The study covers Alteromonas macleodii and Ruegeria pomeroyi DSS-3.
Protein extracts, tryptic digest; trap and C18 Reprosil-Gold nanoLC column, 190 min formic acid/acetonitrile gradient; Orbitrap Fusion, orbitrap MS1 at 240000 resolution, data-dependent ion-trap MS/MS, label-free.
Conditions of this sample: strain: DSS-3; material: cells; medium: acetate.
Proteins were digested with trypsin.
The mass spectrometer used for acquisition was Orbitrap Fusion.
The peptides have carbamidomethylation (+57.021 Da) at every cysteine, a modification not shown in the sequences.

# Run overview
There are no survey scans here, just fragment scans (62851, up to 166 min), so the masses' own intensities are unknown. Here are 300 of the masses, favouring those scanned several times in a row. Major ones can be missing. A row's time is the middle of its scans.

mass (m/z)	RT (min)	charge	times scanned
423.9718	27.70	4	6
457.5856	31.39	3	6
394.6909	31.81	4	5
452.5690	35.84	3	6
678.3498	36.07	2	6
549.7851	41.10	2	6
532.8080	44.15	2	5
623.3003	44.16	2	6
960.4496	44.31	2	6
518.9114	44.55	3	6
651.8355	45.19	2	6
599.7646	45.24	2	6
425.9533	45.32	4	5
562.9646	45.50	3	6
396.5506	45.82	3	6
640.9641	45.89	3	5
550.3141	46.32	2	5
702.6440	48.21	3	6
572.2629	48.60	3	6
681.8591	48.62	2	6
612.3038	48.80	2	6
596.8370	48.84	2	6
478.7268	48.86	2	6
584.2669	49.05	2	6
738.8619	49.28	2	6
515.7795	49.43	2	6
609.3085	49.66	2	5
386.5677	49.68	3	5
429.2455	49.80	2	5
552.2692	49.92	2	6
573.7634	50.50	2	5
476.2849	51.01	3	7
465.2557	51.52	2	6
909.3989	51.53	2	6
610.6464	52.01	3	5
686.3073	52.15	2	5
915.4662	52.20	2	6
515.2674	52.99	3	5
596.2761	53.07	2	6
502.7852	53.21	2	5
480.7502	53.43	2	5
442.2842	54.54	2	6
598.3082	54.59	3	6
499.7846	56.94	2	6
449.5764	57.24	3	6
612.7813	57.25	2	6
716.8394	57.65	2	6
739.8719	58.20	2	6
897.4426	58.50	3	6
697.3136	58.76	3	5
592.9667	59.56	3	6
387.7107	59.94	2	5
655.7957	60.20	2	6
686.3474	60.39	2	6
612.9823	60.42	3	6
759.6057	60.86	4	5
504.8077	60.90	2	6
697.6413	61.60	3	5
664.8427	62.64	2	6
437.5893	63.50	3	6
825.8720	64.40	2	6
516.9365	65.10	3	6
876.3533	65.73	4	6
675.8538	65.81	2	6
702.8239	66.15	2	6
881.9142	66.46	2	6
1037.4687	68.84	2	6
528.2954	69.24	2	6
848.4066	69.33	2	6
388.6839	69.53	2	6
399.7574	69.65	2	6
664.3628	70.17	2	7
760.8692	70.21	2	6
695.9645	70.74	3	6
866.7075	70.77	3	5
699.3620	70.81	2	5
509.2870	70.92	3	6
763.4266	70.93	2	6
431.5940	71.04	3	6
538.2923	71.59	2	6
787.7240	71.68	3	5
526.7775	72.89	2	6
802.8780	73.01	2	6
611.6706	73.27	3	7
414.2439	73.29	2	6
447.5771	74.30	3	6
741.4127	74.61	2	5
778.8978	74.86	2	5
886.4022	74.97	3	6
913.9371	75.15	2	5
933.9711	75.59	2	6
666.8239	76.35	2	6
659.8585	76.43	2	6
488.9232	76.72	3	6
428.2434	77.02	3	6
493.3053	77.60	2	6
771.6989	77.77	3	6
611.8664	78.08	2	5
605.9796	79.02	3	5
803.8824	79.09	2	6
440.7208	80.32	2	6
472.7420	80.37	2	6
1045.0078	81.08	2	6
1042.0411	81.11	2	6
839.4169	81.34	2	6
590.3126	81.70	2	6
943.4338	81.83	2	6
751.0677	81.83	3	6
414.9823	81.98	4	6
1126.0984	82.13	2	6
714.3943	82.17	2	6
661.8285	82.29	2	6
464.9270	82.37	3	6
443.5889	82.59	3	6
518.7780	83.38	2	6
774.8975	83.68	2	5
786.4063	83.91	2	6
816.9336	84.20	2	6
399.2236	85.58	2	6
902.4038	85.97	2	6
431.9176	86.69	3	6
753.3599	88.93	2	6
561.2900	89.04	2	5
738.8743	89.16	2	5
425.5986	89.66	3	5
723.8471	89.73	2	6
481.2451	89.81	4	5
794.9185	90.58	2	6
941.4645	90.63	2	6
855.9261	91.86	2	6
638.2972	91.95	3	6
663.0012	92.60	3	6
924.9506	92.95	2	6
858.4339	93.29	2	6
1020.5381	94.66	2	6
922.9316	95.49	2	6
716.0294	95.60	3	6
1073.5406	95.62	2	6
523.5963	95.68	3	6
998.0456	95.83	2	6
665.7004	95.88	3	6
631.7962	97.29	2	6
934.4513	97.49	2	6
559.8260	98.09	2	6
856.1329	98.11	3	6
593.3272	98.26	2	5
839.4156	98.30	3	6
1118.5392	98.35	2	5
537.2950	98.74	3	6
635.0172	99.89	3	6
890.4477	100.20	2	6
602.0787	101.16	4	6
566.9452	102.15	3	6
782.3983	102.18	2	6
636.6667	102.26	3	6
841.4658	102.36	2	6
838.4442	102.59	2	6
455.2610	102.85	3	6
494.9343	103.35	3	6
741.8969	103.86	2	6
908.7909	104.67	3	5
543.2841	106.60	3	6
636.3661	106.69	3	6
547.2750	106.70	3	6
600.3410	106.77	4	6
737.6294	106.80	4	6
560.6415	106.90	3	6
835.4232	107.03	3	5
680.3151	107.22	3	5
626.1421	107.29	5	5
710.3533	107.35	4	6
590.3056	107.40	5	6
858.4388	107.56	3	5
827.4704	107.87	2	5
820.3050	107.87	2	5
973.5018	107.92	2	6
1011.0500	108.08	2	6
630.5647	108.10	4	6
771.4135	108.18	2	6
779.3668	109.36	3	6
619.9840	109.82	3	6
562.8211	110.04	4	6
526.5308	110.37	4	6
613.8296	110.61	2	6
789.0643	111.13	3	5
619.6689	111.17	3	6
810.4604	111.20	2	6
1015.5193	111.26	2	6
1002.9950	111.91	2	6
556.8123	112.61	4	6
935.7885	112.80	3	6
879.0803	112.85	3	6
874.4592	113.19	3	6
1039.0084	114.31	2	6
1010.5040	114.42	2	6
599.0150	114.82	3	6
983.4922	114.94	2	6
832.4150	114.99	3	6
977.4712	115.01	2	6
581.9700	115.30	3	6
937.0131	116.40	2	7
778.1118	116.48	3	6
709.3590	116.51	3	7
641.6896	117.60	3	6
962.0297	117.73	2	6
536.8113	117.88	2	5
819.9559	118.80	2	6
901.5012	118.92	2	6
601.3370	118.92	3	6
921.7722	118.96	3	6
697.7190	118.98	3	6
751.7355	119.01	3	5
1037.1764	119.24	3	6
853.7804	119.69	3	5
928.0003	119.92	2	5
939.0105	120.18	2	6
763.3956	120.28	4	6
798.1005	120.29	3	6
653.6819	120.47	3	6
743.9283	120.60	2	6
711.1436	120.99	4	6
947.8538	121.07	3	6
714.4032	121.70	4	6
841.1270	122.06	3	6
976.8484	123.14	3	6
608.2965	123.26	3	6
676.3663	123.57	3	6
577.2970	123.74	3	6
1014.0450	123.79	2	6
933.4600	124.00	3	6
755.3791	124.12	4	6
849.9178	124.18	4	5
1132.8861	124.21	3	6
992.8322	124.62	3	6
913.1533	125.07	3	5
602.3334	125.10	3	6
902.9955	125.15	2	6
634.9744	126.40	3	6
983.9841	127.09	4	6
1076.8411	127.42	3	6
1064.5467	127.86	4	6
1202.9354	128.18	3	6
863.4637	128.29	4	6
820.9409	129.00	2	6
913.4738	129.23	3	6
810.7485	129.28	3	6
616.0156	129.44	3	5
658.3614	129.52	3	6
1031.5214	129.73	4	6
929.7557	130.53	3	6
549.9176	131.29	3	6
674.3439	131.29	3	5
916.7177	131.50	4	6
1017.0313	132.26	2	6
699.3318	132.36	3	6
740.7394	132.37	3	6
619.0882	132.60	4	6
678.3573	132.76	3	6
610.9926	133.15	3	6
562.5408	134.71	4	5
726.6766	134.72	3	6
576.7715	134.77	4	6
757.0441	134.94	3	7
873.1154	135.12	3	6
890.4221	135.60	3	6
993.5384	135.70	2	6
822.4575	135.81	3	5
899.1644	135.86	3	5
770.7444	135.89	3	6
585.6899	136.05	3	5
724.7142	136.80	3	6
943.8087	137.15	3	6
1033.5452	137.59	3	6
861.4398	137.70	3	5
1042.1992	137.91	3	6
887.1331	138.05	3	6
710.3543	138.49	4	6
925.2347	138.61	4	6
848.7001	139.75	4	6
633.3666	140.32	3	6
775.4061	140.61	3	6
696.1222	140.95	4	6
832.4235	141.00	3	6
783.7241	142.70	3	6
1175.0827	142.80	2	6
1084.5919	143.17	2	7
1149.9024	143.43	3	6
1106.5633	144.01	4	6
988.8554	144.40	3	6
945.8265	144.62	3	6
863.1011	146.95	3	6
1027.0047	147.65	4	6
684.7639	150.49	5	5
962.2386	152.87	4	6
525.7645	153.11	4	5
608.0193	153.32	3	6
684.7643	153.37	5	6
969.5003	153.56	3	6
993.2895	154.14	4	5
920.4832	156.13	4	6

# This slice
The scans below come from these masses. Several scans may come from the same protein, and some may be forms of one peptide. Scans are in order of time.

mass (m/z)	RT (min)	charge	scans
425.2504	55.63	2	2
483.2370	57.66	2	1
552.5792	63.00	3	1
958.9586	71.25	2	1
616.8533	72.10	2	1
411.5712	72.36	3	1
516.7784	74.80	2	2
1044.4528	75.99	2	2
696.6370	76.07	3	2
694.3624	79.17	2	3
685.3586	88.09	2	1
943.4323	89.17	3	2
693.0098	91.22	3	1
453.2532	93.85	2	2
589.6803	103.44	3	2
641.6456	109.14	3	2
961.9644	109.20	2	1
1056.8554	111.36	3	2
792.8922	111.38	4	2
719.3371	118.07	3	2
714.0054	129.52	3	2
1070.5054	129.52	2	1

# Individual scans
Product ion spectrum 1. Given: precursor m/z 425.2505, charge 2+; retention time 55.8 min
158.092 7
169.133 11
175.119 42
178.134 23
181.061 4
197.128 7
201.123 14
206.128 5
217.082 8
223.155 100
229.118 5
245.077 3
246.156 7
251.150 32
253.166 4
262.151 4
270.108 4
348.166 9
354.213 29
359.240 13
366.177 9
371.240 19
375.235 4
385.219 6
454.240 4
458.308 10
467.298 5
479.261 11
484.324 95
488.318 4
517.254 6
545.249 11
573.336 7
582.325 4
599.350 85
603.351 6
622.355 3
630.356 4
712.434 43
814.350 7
Ions assigned: y1 at 175.119; y3 at 371.240; y4 at 484.324; y5 at 599.350; y6 at 712.434; b2 at 251.150; b3 at 366.177; b4 at 479.261; y1-NH3 at 158.092; y3-NH3 at 354.213; y4-NH3 at 467.298; y5-NH3 at 582.325; b3-H2O at 348.166; a2 at 223.155; PV-CO internal at 169.133; PV internal at 197.128; ID-CO internal at 201.123; ID internal at 229.118
Best candidate: HIDLPVR [0.99]
Source protein: hydroxymethylglutaryl-CoA lyase (mvaB, Q5LPR1)
Another precursor seems to contribute: LRDCPGDVLAR, 3+, precursor 424.56. Ions: y2 at 246.156; y3 at 359.240; b3 at 385.219; y4 at 458.308; b4 at 545.249; y5 at 573.336; y6 at 630.356; b7 at 814.350

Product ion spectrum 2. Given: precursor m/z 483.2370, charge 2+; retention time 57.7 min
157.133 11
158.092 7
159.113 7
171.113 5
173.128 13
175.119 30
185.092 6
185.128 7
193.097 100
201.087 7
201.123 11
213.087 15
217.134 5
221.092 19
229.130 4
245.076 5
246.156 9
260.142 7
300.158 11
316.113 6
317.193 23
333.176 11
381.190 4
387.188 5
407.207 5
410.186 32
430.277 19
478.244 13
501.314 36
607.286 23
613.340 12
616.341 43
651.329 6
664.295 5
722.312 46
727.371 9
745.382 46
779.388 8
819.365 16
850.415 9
Ions assigned: y1 at 175.119; y2 at 246.156; y3 at 317.193; y4 at 430.277; y5 at 501.314; y6 at 616.341; y7 at 745.382; b2 at 221.092; y1-NH3 at 158.092; y2-NH3 at 229.130; y6-NH3++ at 300.158; y7-H2O at 727.371; a2 at 193.097; AL-CO internal at 157.133; AL internal at 185.128; ED internal at 245.076; EDA internal at 316.113
Best candidate: GYEDALAAR [0.99]
Source protein: hydroxymethylglutaryl-CoA lyase (mvaB, Q5LPR1)

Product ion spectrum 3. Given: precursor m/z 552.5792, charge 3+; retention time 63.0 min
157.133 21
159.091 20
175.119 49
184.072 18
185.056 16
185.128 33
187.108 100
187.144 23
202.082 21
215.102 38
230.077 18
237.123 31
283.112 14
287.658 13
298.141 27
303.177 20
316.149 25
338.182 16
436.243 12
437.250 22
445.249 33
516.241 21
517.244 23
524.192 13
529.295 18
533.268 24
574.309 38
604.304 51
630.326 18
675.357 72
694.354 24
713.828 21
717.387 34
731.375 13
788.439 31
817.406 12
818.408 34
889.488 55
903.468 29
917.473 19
Ions assigned: y1 at 175.119; y3 at 303.177; y5 at 533.268; y6 at 604.304; y7 at 717.387; y8 at 903.468; y12++ at 713.828; b2 at 230.077; y5-NH3 at 516.241; a2 at 202.082; PECH internal at 524.192; imm(W) at 159.091
Best candidate: NDPECHWIATEGAR [0.99]
Source protein: Uncharacterized protein (SPO3324, Q5LN88)

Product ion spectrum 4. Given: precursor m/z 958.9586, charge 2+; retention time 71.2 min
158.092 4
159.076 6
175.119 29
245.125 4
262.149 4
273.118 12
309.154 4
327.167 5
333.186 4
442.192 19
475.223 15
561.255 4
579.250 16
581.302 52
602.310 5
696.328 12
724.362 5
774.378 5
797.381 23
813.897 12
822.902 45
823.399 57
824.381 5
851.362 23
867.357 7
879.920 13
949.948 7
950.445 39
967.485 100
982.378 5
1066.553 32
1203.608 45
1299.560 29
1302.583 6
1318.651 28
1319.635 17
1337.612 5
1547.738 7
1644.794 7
Ions assigned: y1 at 175.119; y2 at 262.149; y3 at 333.186; y5 at 581.302; y6 at 696.328; y7 at 797.381; y9 at 967.485; y10 at 1066.553; y11 at 1203.608; y11++ at 602.310; y12 at 1318.651; y14 at 1547.738; y14++ at 774.378; y15 at 1644.794; y15++ at 822.902; y16++ at 879.920; b2 at 159.076; b3 at 273.118; b8 at 851.362; y1-NH3 at 158.092; y15-H2O++ at 813.897; a3 at 245.125; p-H2O++ at 949.948; PTQ-H2O internal at 309.154; PTQ internal at 327.167; PTQD internal at 442.192; PTQDH internal at 579.250; y15++ iso1 at 823.399
Best candidate: SANPTQDHVGLTDTFASR [0.99]
Source protein: Uncharacterized protein (SPO3324, Q5LN88)

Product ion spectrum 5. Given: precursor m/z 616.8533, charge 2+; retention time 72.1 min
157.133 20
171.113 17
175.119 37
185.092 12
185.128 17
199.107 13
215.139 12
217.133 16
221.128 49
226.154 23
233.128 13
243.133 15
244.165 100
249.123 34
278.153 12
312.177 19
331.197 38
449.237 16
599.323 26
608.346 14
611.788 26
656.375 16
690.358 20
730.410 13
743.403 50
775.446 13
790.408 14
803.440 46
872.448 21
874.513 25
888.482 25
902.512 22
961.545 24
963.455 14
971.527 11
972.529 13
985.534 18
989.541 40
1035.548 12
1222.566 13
Ions assigned: y2 at 244.165; y3 at 331.197; b6 at 656.375; b7 at 803.440; b8 at 902.512; b9 at 989.541; y2-H2O at 226.154; b9-H2O at 971.527; a7 at 775.446; a8 at 874.513; a9 at 961.545; p-NH3++ at 608.346; b9-H2O iso1 at 972.529
Best candidate: RIEVASFVSPK [0.90]
Source protein: hydroxymethylglutaryl-CoA lyase (mvaB, Q5LPR1)

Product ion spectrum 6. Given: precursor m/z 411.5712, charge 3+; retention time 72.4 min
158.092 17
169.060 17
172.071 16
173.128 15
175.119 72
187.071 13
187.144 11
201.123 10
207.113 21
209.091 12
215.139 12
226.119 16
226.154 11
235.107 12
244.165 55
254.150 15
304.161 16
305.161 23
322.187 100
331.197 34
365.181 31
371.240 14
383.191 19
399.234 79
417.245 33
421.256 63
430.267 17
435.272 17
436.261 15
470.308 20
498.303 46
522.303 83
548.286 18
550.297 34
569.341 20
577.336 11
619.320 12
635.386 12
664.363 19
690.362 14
Ions assigned: y2 at 244.165; y3 at 331.197; y4 at 430.267; y5 at 577.336; y6 at 664.363; b3 at 399.234; b4 at 498.303; b5 at 569.341; y2-H2O at 226.154; a3 at 371.240; a4 at 470.308
Best candidate: RIEVASFVSPK [0.99]
Source protein: hydroxymethylglutaryl-CoA lyase (mvaB, Q5LPR1)

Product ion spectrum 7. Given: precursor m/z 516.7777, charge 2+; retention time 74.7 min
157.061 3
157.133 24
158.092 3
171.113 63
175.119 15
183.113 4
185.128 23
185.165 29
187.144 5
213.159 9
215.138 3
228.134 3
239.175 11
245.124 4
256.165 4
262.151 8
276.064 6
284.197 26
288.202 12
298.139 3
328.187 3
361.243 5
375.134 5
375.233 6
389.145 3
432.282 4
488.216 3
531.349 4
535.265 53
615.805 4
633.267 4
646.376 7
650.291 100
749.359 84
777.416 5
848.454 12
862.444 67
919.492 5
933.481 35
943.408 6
Ions assigned: y1 at 175.119; y2 at 262.151; y3 at 375.233; y4 at 535.265; y5 at 650.291; y6 at 749.359; y7 at 862.444; y8 at 933.481; b2 at 171.113; b3 at 284.197; y1-NH3 at 158.092; y2-NH3 at 245.124; y5-NH3 at 633.267; AL-CO internal at 157.133; AL internal at 185.128; LV-CO internal at 185.165; LV internal at 213.159; DC internal at 276.064; LVD internal at 328.187; VDC internal at 375.134; DCL internal at 389.145; LVDC internal at 488.216
Best candidate: VALVDCLSR [0.99]
Source protein: hydroxymethylglutaryl-CoA lyase (mvaB, Q5LPR1)

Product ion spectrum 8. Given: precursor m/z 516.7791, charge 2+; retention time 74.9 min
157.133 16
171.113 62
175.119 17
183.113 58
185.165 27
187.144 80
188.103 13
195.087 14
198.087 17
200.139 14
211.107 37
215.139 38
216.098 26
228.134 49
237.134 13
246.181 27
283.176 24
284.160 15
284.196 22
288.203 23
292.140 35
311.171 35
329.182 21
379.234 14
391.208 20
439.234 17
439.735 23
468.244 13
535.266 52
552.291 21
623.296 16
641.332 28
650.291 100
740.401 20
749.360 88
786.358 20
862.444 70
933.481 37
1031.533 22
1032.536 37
Same precursor as scan 7 and at about the same time. Recurring here: that scan's b2, b3, y1, y4, y5, y6, y7 and y8.
Ions assigned: y1 at 175.119; y4 at 535.266; y5 at 650.291; y6 at 749.360; y7 at 862.444; y8 at 933.481; b2 at 171.113; b3 at 284.196
Best candidate: VALVDCLSR [0.99]
Source protein: hydroxymethylglutaryl-CoA lyase (mvaB, Q5LPR1)
Another precursor seems to contribute: LNTIAPGHVTMYVK, 3+, precursor 515.28. Ions: b2 at 228.134; y2 at 246.181; b3 at 329.182; y5 at 641.332; y6 at 740.401; y9 at 1031.533

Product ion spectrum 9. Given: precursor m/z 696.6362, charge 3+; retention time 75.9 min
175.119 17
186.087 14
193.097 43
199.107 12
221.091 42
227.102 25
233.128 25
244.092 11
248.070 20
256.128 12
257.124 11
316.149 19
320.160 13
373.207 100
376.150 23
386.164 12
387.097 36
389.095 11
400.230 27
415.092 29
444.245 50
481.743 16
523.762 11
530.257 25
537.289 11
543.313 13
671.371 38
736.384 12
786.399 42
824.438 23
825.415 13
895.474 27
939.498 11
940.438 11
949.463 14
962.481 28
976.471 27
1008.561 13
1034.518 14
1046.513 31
Ions assigned: y3 at 373.207; y4 at 444.245; y5 at 543.313; y7 at 671.371; y8 at 786.399; y9 at 949.463; y10 at 1046.513; y10++ at 523.762; b2 at 221.091; b3 at 320.160; a2 at 193.097; PE-CO internal at 199.107; PE internal at 227.102; DGA internal at 244.092; SC internal at 248.070; VTD internal at 316.149; PYD internal at 376.150
Best candidate: GYVSCVTDCPYDGAVAPEK [0.99]
Source protein: hydroxymethylglutaryl-CoA lyase (mvaB, Q5LPR1)

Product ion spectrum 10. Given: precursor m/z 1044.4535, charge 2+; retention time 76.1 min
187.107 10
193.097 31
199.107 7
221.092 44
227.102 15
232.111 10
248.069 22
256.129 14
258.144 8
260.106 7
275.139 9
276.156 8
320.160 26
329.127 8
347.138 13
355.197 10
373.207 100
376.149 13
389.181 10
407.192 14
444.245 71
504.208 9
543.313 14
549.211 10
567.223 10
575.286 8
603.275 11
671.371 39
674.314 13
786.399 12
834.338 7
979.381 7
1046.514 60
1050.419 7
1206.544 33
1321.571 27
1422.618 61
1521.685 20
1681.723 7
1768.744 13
The same neutral mass as scan 9, in a different charge state and at about the same time. Shared peaks include scan 9's b2, b3, y3, y4, y5, y7, y8 and y10.
Ions assigned: y2 at 276.156; y3 at 373.207; y4 at 444.245; y5 at 543.313; y7 at 671.371; y8 at 786.399; y10 at 1046.514; y11 at 1206.544; y12 at 1321.571; y13 at 1422.618; y14 at 1521.685; y15 at 1681.723; y16 at 1768.744; b2 at 221.092; b3 at 320.160; b4 at 407.192; b5 at 567.223; y2-H2O at 258.144; y3-H2O at 355.197; b4-H2O at 389.181; b5-H2O at 549.211; a2 at 193.097; VS internal at 187.107; PE-CO internal at 199.107; PE internal at 227.102; CV-CO internal at 232.111; SC internal at 248.069; CV internal at 260.106; VSC-H2O internal at 329.127; VSC internal at 347.138; PYD internal at 376.149; PYDGA internal at 504.208; PYDGAV internal at 603.275
Best candidate: GYVSCVTDCPYDGAVAPEK [0.99]
Source protein: hydroxymethylglutaryl-CoA lyase (mvaB, Q5LPR1)

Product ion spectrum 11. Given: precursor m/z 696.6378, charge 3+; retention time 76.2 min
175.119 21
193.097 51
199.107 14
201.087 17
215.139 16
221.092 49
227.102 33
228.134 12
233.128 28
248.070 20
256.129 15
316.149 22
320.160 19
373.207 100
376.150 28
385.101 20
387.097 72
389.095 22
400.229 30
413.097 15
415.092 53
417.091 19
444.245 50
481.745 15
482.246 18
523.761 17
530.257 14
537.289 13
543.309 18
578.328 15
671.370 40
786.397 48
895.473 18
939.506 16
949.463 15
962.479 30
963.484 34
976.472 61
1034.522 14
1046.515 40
Same neutral mass as scan 10, in a different charge state and at about the same time. The peaks in common include scan 10's b2, b3, y3, y4, y5, y7, y8 and y10.
Ions assigned: y3 at 373.207; y4 at 444.245; y5 at 543.309; y7 at 671.370; y8 at 786.397; y9 at 949.463; y10 at 1046.515; y10++ at 523.761; b2 at 221.092; b3 at 320.160; a2 at 193.097; GAV internal at 228.134; VTD internal at 316.149; PYD internal at 376.150
Best candidate: GYVSCVTDCPYDGAVAPEK [0.99]
Source protein: hydroxymethylglutaryl-CoA lyase (mvaB, Q5LPR1)

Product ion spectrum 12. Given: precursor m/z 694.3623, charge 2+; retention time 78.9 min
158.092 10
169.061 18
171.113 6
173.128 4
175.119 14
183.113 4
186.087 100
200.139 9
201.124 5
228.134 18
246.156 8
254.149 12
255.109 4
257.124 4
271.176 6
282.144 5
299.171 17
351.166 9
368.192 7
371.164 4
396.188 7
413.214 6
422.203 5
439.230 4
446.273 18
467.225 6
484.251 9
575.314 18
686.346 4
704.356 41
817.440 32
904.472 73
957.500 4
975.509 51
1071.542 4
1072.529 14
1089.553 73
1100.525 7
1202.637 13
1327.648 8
Ions assigned: y1 at 175.119; y2 at 246.156; y4 at 446.273; y5 at 575.314; y6 at 704.356; y7 at 817.440; y8 at 904.472; y9 at 975.509; y10 at 1089.553; y11 at 1202.637; b2 at 186.087; b3 at 299.171; b4 at 413.214; b5 at 484.251; y6-H2O at 686.346; y9-H2O at 957.500; y10-H2O at 1071.542; y10-NH3 at 1072.529; b2-NH3 at 169.061; b3-NH3 at 282.144; b4-NH3 at 396.188; b5-NH3 at 467.225; a2 at 158.092; a3 at 271.176; SI-CO internal at 173.128; SI-H2O internal at 183.113; NI-CO internal at 200.139; SI internal at 201.124; NI internal at 228.134
Best candidate: ANINASIEESIAR [0.99]
Source protein: hydroxymethylglutaryl-CoA lyase (mvaB, Q5LPR1)

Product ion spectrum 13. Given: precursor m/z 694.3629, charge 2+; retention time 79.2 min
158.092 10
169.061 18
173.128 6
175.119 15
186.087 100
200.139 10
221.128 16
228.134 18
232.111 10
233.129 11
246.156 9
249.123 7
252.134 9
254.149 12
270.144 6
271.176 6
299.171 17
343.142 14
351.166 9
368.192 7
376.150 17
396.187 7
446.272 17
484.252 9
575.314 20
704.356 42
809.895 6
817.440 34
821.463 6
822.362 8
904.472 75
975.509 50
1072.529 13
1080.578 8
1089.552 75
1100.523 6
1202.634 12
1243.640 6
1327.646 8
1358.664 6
Same precursor as scan 12 and at about the same time. Recurring here: scan 12's y4, y5, y6, y7, y8, y9, y10 and y11.
Ions assigned: y1 at 175.119; y2 at 246.156; y4 at 446.272; y5 at 575.314; y6 at 704.356; y7 at 817.440; y8 at 904.472; y9 at 975.509; y10 at 1089.552; y11 at 1202.634; b2 at 186.087; b3 at 299.171; b5 at 484.252; y10-NH3 at 1072.529; b2-NH3 at 169.061; b4-NH3 at 396.187; a2 at 158.092; a3 at 271.176; NI-CO internal at 200.139; NI internal at 228.134
Best candidate: ANINASIEESIAR [0.99]
Source protein: hydroxymethylglutaryl-CoA lyase (mvaB, Q5LPR1)

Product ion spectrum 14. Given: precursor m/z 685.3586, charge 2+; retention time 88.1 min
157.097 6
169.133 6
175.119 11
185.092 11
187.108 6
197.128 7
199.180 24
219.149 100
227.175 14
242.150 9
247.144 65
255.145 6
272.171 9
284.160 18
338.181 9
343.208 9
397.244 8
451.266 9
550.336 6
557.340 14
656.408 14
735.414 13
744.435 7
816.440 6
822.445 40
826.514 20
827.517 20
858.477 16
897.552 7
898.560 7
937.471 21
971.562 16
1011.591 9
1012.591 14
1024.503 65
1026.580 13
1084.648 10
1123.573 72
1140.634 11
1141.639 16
Ions assigned: y2 at 338.181; y3 at 451.266; y4 at 550.336; y6 at 735.414; y7 at 822.445; y8 at 937.471; y9 at 1024.503; y10 at 1123.573; b2 at 247.144; a2 at 219.149; VS internal at 187.108
Best candidate: FVVSDSGQVLRY [0.99]
Source protein: Uncharacterized protein (SPO3324, Q5LN88)
Another precursor seems to contribute: ILENAGLVTIAPR, 2+, precursor 683.91. Ions: y1 at 175.119; b2 at 227.175; y2 at 272.171; y3 at 343.208; y5 at 557.340; y6 at 656.408; y8 at 826.514; y9 at 897.552; y10 at 1011.591; y11 at 1140.634

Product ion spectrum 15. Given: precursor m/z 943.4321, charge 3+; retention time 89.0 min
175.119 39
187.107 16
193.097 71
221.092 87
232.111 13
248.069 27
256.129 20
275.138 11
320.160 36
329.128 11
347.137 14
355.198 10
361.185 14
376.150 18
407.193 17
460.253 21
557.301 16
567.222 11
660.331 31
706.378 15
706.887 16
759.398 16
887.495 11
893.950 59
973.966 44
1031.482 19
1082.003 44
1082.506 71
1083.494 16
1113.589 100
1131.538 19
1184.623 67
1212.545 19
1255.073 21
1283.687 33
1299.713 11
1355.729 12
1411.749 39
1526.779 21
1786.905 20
Compared with scan 10, this peptide measures about 740.38 Da heavier. Shared peaks include that scan's b2, b3, b4 and b5. Shifted by that mass: that scan's y3 to 1113.589 (y10 here), y4 to 1184.623 (y11 here), y5 to 1283.687 (y12 here), y7 to 1411.749 (y14 here), y8 to 1526.779 (y15 here).
Ions assigned: y1 at 175.119; y3 at 361.185; y4 at 460.253; y6 at 660.331; y7 at 759.398; y8 at 887.495; y10 at 1113.589; y10++ at 557.301; y11 at 1184.623; y12 at 1283.687; y14 at 1411.749; y14++ at 706.378; y15 at 1526.779; y17 at 1786.905; y17++ at 893.950; y18++ at 973.966; y19++ at 1031.482; y20++ at 1082.003; y21++ at 1131.538; y23++ at 1255.073; b2 at 221.092; b3 at 320.160; b4 at 407.193; b5 at 567.222; a2 at 193.097; VS internal at 187.107; SC internal at 248.069; VSC-H2O internal at 329.128; VSC internal at 347.137; PEK internal at 355.198; PYD internal at 376.150; y20++ iso1 at 1082.506
Best candidate: GYVSCVTDCPYDGAVAPEKVAEVADR [0.99]
Source protein: hydroxymethylglutaryl-CoA lyase (mvaB, Q5LPR1)

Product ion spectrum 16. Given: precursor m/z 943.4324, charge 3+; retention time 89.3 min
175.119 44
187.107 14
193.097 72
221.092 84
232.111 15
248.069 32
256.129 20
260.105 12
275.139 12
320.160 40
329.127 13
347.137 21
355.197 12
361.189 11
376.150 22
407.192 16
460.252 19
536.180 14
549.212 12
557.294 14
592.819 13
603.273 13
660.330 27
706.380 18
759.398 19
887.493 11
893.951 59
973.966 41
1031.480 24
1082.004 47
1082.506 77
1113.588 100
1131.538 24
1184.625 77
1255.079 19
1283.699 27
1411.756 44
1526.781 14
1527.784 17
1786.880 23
Same precursor as scan 15 and at about the same time. The peaks in common include scan 15's y15, y17, y17++, y18++, y19++, y20++, y21++ and y23++.
Ions assigned: y1 at 175.119; y4 at 460.252; y6 at 660.330; y7 at 759.398; y8 at 887.493; y10 at 1113.588; y10++ at 557.294; y11 at 1184.625; y11++ at 592.819; y12 at 1283.699; y14 at 1411.756; y14++ at 706.380; y15 at 1526.781; y17 at 1786.880; y17++ at 893.951; y18++ at 973.966; y19++ at 1031.480; y20++ at 1082.004; y21++ at 1131.538; y23++ at 1255.079; b2 at 221.092; b3 at 320.160; b4 at 407.192; b5-H2O at 549.212; a2 at 193.097; VS internal at 187.107; CV-CO internal at 232.111; SC internal at 248.069; CV internal at 260.105; VSC-H2O internal at 329.127; VSC internal at 347.137; PEK internal at 355.197; PYD internal at 376.150; DCPY internal at 536.180; PYDGAV internal at 603.273; y20++ iso1 at 1082.506; y15 iso1 at 1527.784
Best candidate: GYVSCVTDCPYDGAVAPEKVAEVADR [0.99]
Source protein: hydroxymethylglutaryl-CoA lyase (mvaB, Q5LPR1)

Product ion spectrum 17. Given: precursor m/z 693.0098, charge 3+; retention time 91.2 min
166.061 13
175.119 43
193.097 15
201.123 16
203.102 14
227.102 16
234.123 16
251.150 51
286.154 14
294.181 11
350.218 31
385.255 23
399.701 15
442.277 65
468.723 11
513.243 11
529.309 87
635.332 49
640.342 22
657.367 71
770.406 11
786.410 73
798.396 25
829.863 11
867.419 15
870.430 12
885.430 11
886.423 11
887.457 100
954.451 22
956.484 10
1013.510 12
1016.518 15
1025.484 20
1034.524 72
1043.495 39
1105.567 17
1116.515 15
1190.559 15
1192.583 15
Ions assigned: y1 at 175.119; y3 at 385.255; y4 at 442.277; y5 at 529.309; y6 at 657.367; y7 at 786.410; y8 at 887.457; y9 at 1034.524; y10 at 1105.567; b2 at 251.150; b3 at 350.218; b6 at 635.332; b7 at 798.396; b7++ at 399.701; b8 at 885.430; b10 at 1043.495; b11 at 1190.559; y6-NH3 at 640.342; y8-NH3 at 870.430; y9-H2O at 1016.518; b8-H2O at 867.419; b9-H2O at 954.451; b10-H2O at 1025.484; b10-H2O++ at 513.243
Best candidate: IHVGPMYSSAFTEQSGPLR [0.99]
Source protein: Uncharacterized protein (SPO3324, Q5LN88)

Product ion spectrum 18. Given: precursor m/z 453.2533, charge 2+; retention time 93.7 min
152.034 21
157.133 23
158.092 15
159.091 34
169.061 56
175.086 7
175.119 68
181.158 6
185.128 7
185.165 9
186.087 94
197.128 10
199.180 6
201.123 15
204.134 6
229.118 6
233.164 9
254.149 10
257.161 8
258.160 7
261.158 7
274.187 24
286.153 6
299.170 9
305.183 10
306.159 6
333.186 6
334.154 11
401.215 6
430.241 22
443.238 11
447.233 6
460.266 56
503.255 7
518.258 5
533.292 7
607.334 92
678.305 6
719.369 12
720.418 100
Ions assigned: y1 at 175.119; y2 at 274.187; y3 at 460.266; y4 at 607.334; y5 at 720.418; b2 at 186.087; b3 at 299.170; y2-NH3 at 257.161; y3-NH3 at 443.238; b2-NH3 at 169.061; a2 at 158.092; LF-CO internal at 233.164; WV-CO internal at 258.160; LF internal at 261.158; WV internal at 286.153; FW-CO internal at 306.159; FW internal at 334.154; imm(W) at 159.091
Best candidate: GQLFWVR [0.99]
Source protein: Uncharacterized protein (SPO3324, Q5LN88)

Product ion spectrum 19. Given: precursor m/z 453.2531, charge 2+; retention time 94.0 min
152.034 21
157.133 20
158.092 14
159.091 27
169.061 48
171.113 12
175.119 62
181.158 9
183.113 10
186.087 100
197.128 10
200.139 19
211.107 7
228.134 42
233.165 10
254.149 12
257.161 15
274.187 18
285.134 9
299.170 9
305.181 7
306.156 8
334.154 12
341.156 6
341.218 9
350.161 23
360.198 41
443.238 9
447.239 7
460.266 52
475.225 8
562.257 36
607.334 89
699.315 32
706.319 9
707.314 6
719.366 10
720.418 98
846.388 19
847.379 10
Same precursor as scan 18 and at about the same time. Shared peaks include scan 18's b2, b3, y1, y2, y3, y4 and y5.
Ions assigned: y1 at 175.119; y2 at 274.187; y3 at 460.266; y4 at 607.334; y5 at 720.418; b2 at 186.087; b3 at 299.170; y2-NH3 at 257.161; y3-NH3 at 443.238; b2-NH3 at 169.061; a2 at 158.092; FW internal at 334.154; LFW internal at 447.239; imm(W) at 159.091
Best candidate: GQLFWVR [0.99]
Source protein: Uncharacterized protein (SPO3324, Q5LN88)
Another precursor seems to contribute: GILNLFHSDGQR, 3+, precursor 452.90. Ions: b2 at 171.113; y3 at 360.198; y4 at 475.225; y5 at 562.257; y6 at 699.315; y7 at 846.388

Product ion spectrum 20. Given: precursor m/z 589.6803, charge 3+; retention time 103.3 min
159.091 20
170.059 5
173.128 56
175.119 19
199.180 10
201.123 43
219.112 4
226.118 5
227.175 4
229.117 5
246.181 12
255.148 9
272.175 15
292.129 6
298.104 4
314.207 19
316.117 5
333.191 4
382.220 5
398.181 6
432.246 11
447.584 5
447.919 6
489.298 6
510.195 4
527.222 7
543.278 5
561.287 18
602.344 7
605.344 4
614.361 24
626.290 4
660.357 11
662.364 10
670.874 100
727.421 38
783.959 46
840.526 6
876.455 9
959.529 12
Ions assigned: y1 at 175.119; y8 at 959.529; y11++ at 670.874; y12++ at 727.421; y13++ at 783.959; b2 at 201.123; b3 at 314.207; y11-NH3++ at 662.364; a2 at 173.128; II-CO internal at 199.180; PQ internal at 226.118; II internal at 227.175; PQR internal at 382.220
Best candidate: SIILPQRPFQVLAER [0.90]
Source protein: Uncharacterized protein (SPO3324, Q5LN88)

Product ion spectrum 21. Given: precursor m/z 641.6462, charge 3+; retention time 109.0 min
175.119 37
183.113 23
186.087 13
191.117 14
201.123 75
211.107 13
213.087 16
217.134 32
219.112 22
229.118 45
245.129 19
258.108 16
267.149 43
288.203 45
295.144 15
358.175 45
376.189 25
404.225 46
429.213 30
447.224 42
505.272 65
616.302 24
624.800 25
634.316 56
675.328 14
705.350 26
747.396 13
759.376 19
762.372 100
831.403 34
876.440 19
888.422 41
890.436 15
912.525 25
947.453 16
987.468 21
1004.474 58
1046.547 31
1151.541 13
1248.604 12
Ions assigned: y1 at 175.119; y4 at 404.225; y5 at 505.272; y6 at 634.316; y7 at 705.350; y8 at 762.372; y9 at 890.436; y10 at 947.453; y11 at 1004.474; y12 at 1151.541; y13 at 1248.604; y13++ at 624.800; b2 at 229.118; b3 at 376.189; b4 at 447.224; b6 at 675.328; y6-H2O at 616.302; b2-H2O at 211.107; b3-H2O at 358.175; b4-H2O at 429.213; a2 at 201.123; GQ internal at 186.087; FA-CO internal at 191.117; DP internal at 213.087; PF-CO internal at 217.134; FA internal at 219.112; PF internal at 245.129; GAE internal at 258.108
Best candidate: EVFALDPFGGQGAETGATR [0.99]
Source protein: Uncharacterized protein (SPO3324, Q5LN88)

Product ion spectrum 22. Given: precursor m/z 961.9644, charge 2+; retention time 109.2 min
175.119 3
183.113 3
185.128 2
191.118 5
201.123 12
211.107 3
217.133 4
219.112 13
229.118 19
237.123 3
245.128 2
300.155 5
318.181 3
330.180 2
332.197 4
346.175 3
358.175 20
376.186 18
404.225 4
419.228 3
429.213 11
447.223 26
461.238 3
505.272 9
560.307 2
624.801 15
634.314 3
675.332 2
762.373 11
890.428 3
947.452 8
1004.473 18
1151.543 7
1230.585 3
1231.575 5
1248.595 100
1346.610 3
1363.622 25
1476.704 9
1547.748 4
The same neutral mass as scan 21, at another charge and at about the same time. The peaks in common include that scan's y6, y8, y9, y10, y11, y12, y13 and y13++.
Ions assigned: y1 at 175.119; y4 at 404.225; y5 at 505.272; y6 at 634.314; y8 at 762.373; y9 at 890.428; y10 at 947.452; y11 at 1004.473; y12 at 1151.543; y13 at 1248.595; y13++ at 624.801; y14 at 1363.622; y15 at 1476.704; y16 at 1547.748; b2 at 229.118; b3 at 376.186; b4 at 447.223; b5 at 560.307; b6 at 675.332; y3-NH3 at 330.180; y13-H2O at 1230.585; y13-NH3 at 1231.575; b2-H2O at 211.107; b3-H2O at 358.175; b4-H2O at 429.213; a2 at 201.123; a4 at 419.228; AL internal at 185.128; FA-CO internal at 191.118; PF-CO internal at 217.133; FA internal at 219.112; PF internal at 245.128; ALD internal at 300.155; VFA internal at 318.181; FAL internal at 332.197
Best candidate: EVFALDPFGGQGAETGATR [0.99]
Source protein: Uncharacterized protein (SPO3324, Q5LN88)

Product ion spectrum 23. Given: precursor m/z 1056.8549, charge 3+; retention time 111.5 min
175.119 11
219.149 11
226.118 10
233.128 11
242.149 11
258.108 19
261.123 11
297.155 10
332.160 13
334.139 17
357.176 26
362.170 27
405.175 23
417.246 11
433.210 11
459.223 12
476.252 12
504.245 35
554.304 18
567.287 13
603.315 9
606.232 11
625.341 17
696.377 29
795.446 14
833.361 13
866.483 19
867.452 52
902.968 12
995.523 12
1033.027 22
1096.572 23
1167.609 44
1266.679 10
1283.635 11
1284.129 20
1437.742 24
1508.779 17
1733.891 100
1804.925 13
Ions assigned: y1 at 175.119; y3 at 417.246; y4 at 554.304; y5 at 625.341; y6 at 696.377; y7 at 795.446; y8 at 866.483; y9 at 995.523; y10 at 1096.572; y11 at 1167.609; y12 at 1266.679; y14 at 1437.742; y15 at 1508.779; y18 at 1733.891; y18++ at 867.452; y19 at 1804.925; y19++ at 902.968; y21++ at 1033.027; y27++ at 1283.635; b3 at 362.170; b4 at 433.210; b5 at 504.245; b6 at 603.315; a2 at 219.149; a5 at 476.252; APG internal at 226.118; PY-CO internal at 233.128; AAV internal at 242.149; DAA internal at 258.108; PY internal at 261.123; APGA internal at 297.155; PYA internal at 332.160; FDA internal at 334.139; DAAV internal at 357.176; FDAA internal at 405.175; y27++ iso1 at 1284.129
Best candidate: VFDAAVGGLGGCPYAPGAAGNVATEAVAAHLER [0.99]
Source protein: hydroxymethylglutaryl-CoA lyase (mvaB, Q5LPR1)

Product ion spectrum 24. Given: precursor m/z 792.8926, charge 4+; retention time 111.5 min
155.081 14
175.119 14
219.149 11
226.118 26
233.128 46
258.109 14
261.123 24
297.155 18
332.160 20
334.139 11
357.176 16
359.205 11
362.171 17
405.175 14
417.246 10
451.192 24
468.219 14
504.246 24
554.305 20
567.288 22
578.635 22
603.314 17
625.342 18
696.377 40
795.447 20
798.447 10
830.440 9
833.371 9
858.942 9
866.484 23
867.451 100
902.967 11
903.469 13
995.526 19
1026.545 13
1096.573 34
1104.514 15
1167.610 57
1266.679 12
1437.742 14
The same neutral mass as scan 23, in a different charge state and at about the same time. Shared peaks include that scan's y8, y9, y10, y11, y12, y14, y18++ and y19++.
Ions assigned: y1 at 175.119; y3 at 417.246; y4 at 554.305; y5 at 625.342; y6 at 696.377; y7 at 795.447; y8 at 866.484; y9 at 995.526; y10 at 1096.573; y11 at 1167.610; y12 at 1266.679; y14 at 1437.742; y18++ at 867.451; y18+++ at 578.635; y19++ at 902.967; b3 at 362.171; b5 at 504.246; b6 at 603.314; b9 at 830.440; b12 at 1104.514; y18-NH3++ at 858.942; a2 at 219.149; PG internal at 155.081; APG internal at 226.118; PY-CO internal at 233.128; DAA internal at 258.109; PY internal at 261.123; APGA internal at 297.155; PYA internal at 332.160; FDA internal at 334.139; DAAV internal at 357.176; FDAA internal at 405.175; PGAAGN internal at 468.219; y19++ iso1 at 903.469
Best candidate: VFDAAVGGLGGCPYAPGAAGNVATEAVAAHLER [0.99]
Source protein: hydroxymethylglutaryl-CoA lyase (mvaB, Q5LPR1)

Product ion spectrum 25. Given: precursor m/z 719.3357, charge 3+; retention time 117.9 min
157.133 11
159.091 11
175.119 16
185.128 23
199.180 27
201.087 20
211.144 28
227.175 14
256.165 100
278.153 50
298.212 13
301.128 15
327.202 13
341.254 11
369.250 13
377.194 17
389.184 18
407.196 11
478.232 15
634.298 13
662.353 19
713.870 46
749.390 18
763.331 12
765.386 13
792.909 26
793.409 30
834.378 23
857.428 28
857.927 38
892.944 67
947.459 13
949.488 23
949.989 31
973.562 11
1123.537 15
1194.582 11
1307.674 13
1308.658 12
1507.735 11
Ions assigned: y1 at 175.119; y3 at 377.194; y6 at 634.298; y7 at 763.331; y8 at 834.378; y9 at 947.459
Best candidate: LGYQTGLDM(ox)DVIAEAADMAR [0.90]
Source protein: hydroxymethylglutaryl-CoA lyase (mvaB, Q5LPR1)
Another precursor seems to contribute: AALLAESAPPRDIADALAEMK, 3+, precursor 718.38. Ions: b3 at 256.165; y2 at 278.153; b4 at 369.250; y3 at 407.196; y4 at 478.232; y6 at 662.353

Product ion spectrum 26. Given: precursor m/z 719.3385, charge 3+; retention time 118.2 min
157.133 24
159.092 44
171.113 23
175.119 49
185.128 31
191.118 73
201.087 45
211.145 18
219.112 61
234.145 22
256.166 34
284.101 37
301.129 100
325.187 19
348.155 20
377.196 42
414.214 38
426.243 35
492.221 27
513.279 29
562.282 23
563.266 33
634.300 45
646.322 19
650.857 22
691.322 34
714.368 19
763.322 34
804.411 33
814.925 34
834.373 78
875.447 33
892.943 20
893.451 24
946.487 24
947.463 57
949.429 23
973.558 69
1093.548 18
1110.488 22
The same precursor as scan 25 and at about the same time. Shared peaks include scan 25's y1, y3, y6, y8 and y9.
Ions assigned: y1 at 175.119; y3 at 377.196; y4 at 492.221; y5 at 563.266; y6 at 634.300; y8 at 834.373; y9 at 947.463; b2 at 171.113; b10 at 1110.488
Best candidate: LGYQTGLDM(ox)DVIAEAADMAR [0.90]
Source protein: hydroxymethylglutaryl-CoA lyase (mvaB, Q5LPR1)
Another precursor seems to contribute: FAEADSEKALFAALEQAESK, 3+, precursor 719.02. Ions: b2 at 219.112; y2 at 234.145; b3 at 348.155; y5 at 562.282; y6 at 691.322; y7 at 804.411; y8 at 875.447; y9 at 946.487; b9 at 949.429; y10 at 1093.548

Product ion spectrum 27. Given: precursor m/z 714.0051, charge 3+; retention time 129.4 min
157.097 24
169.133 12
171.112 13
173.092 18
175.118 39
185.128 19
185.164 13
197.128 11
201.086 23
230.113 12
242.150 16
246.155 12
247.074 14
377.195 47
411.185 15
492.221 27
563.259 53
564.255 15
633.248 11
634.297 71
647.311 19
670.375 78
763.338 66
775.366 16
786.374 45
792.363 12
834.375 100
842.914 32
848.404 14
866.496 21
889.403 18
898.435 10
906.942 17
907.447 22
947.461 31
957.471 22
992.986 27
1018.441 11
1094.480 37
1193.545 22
Against scan 25, the neutral mass is about 15.99 Da lighter. Recurring here: scan 25's y1, y3, y6, y7, y8 and y9.
Ions assigned: y1 at 175.118; y2 at 246.155; y3 at 377.195; y4 at 492.221; y5 at 563.259; y6 at 634.297; y7 at 763.338; y8 at 834.375; y9 at 947.461; b2 at 171.112; b10 at 1094.480; b11 at 1193.545; AE-CO internal at 173.092; IA internal at 185.128; AE internal at 201.086; QT internal at 230.113; DM internal at 247.074
Best candidate: LGYQTGLDMDVIAEAADMAR [0.99]
Source protein: hydroxymethylglutaryl-CoA lyase (mvaB, Q5LPR1)

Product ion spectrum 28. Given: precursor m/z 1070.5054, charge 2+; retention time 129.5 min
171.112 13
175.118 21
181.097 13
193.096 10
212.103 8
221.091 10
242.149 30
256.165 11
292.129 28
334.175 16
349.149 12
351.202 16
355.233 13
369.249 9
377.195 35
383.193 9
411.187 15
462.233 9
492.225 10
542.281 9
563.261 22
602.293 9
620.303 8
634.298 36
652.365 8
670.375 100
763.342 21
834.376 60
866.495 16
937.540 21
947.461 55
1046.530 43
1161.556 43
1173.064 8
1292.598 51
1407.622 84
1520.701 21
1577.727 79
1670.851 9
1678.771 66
Same neutral mass as scan 27, at another charge and at about the same time. The peaks in common include scan 27's y1, y3, y4, y5, y6, y7, y8 and y9.
Ions assigned: y1 at 175.118; y3 at 377.195; y4 at 492.225; y5 at 563.261; y6 at 634.298; y7 at 763.342; y8 at 834.376; y9 at 947.461; y10 at 1046.530; y11 at 1161.556; y12 at 1292.598; y13 at 1407.622; y14 at 1520.701; y16 at 1678.771; b2 at 171.112; b3 at 334.175; b4 at 462.233; b6 at 620.303; b6-H2O at 602.293; GY-CO internal at 193.096; GY internal at 221.091; YQ internal at 292.129; GYQ internal at 349.149
Best candidate: LGYQTGLDMDVIAEAADMAR [0.99]
Source protein: hydroxymethylglutaryl-CoA lyase (mvaB, Q5LPR1)
Another precursor seems to contribute: VAALLSGDVDFIAPVPPTDLK, 2+, precursor 1069.59. Ions: b3 at 242.149; b4 at 355.233; y6 at 670.375; y8 at 866.495; y9 at 937.540; y16 at 1670.851

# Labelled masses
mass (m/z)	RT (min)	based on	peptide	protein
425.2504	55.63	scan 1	HIDLPVR	mvaB
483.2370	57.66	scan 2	GYEDALAAR	mvaB
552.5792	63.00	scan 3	NDPECHWIATEGAR	Uncharacterized protein (Q5LN88)
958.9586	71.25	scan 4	SANPTQDHVGLTDTFASR	Uncharacterized protein (Q5LN88)
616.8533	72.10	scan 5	RIEVASFVSPK	mvaB
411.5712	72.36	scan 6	RIEVASFVSPK	mvaB
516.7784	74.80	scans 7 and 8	VALVDCLSR	mvaB
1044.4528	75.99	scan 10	GYVSCVTDCPYDGAVAPEK	mvaB
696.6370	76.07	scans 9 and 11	GYVSCVTDCPYDGAVAPEK	mvaB
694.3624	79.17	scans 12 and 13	ANINASIEESIAR	mvaB
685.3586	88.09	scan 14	FVVSDSGQVLRY	Uncharacterized protein (Q5LN88)
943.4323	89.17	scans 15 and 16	GYVSCVTDCPYDGAVAPEKVAEVADR	mvaB
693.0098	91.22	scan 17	IHVGPMYSSAFTEQSGPLR	Uncharacterized protein (Q5LN88)
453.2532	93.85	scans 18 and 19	GQLFWVR	Uncharacterized protein (Q5LN88)
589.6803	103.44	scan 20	SIILPQRPFQVLAER	Uncharacterized protein (Q5LN88)
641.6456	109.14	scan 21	EVFALDPFGGQGAETGATR	Uncharacterized protein (Q5LN88)
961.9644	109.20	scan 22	EVFALDPFGGQGAETGATR	Uncharacterized protein (Q5LN88)
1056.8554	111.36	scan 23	VFDAAVGGLGGCPYAPGAAGNVATEAVAAHLER	mvaB
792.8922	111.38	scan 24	VFDAAVGGLGGCPYAPGAAGNVATEAVAAHLER	mvaB
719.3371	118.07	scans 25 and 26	LGYQTGLDM(ox)DVIAEAADMAR	mvaB
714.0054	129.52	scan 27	LGYQTGLDMDVIAEAADMAR	mvaB
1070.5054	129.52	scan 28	LGYQTGLDMDVIAEAADMAR	mvaB

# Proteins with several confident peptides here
- Scans 1, 2, 5, 6, 7, 8, 9, 10, 11, 12, 13, 15, 16, 23, 24, 25, 26, 27 and 28: 9 peptides of hydroxymethylglutaryl-CoA lyase (mvaB, Q5LPR1). These scans cover residues 29-37, 42-52, 84-92, 109-121, 131-163 and 227-279 of its 284 residues.
- Scans 3, 4, 14, 17, 18, 19, 20, 21 and 22: 7 peptides of Uncharacterized protein (SPO3324, Q5LN88). These scans cover residues 2-19, 157-177, 255-273, 315-333, 337-351 and 362-373 of its 373 residues.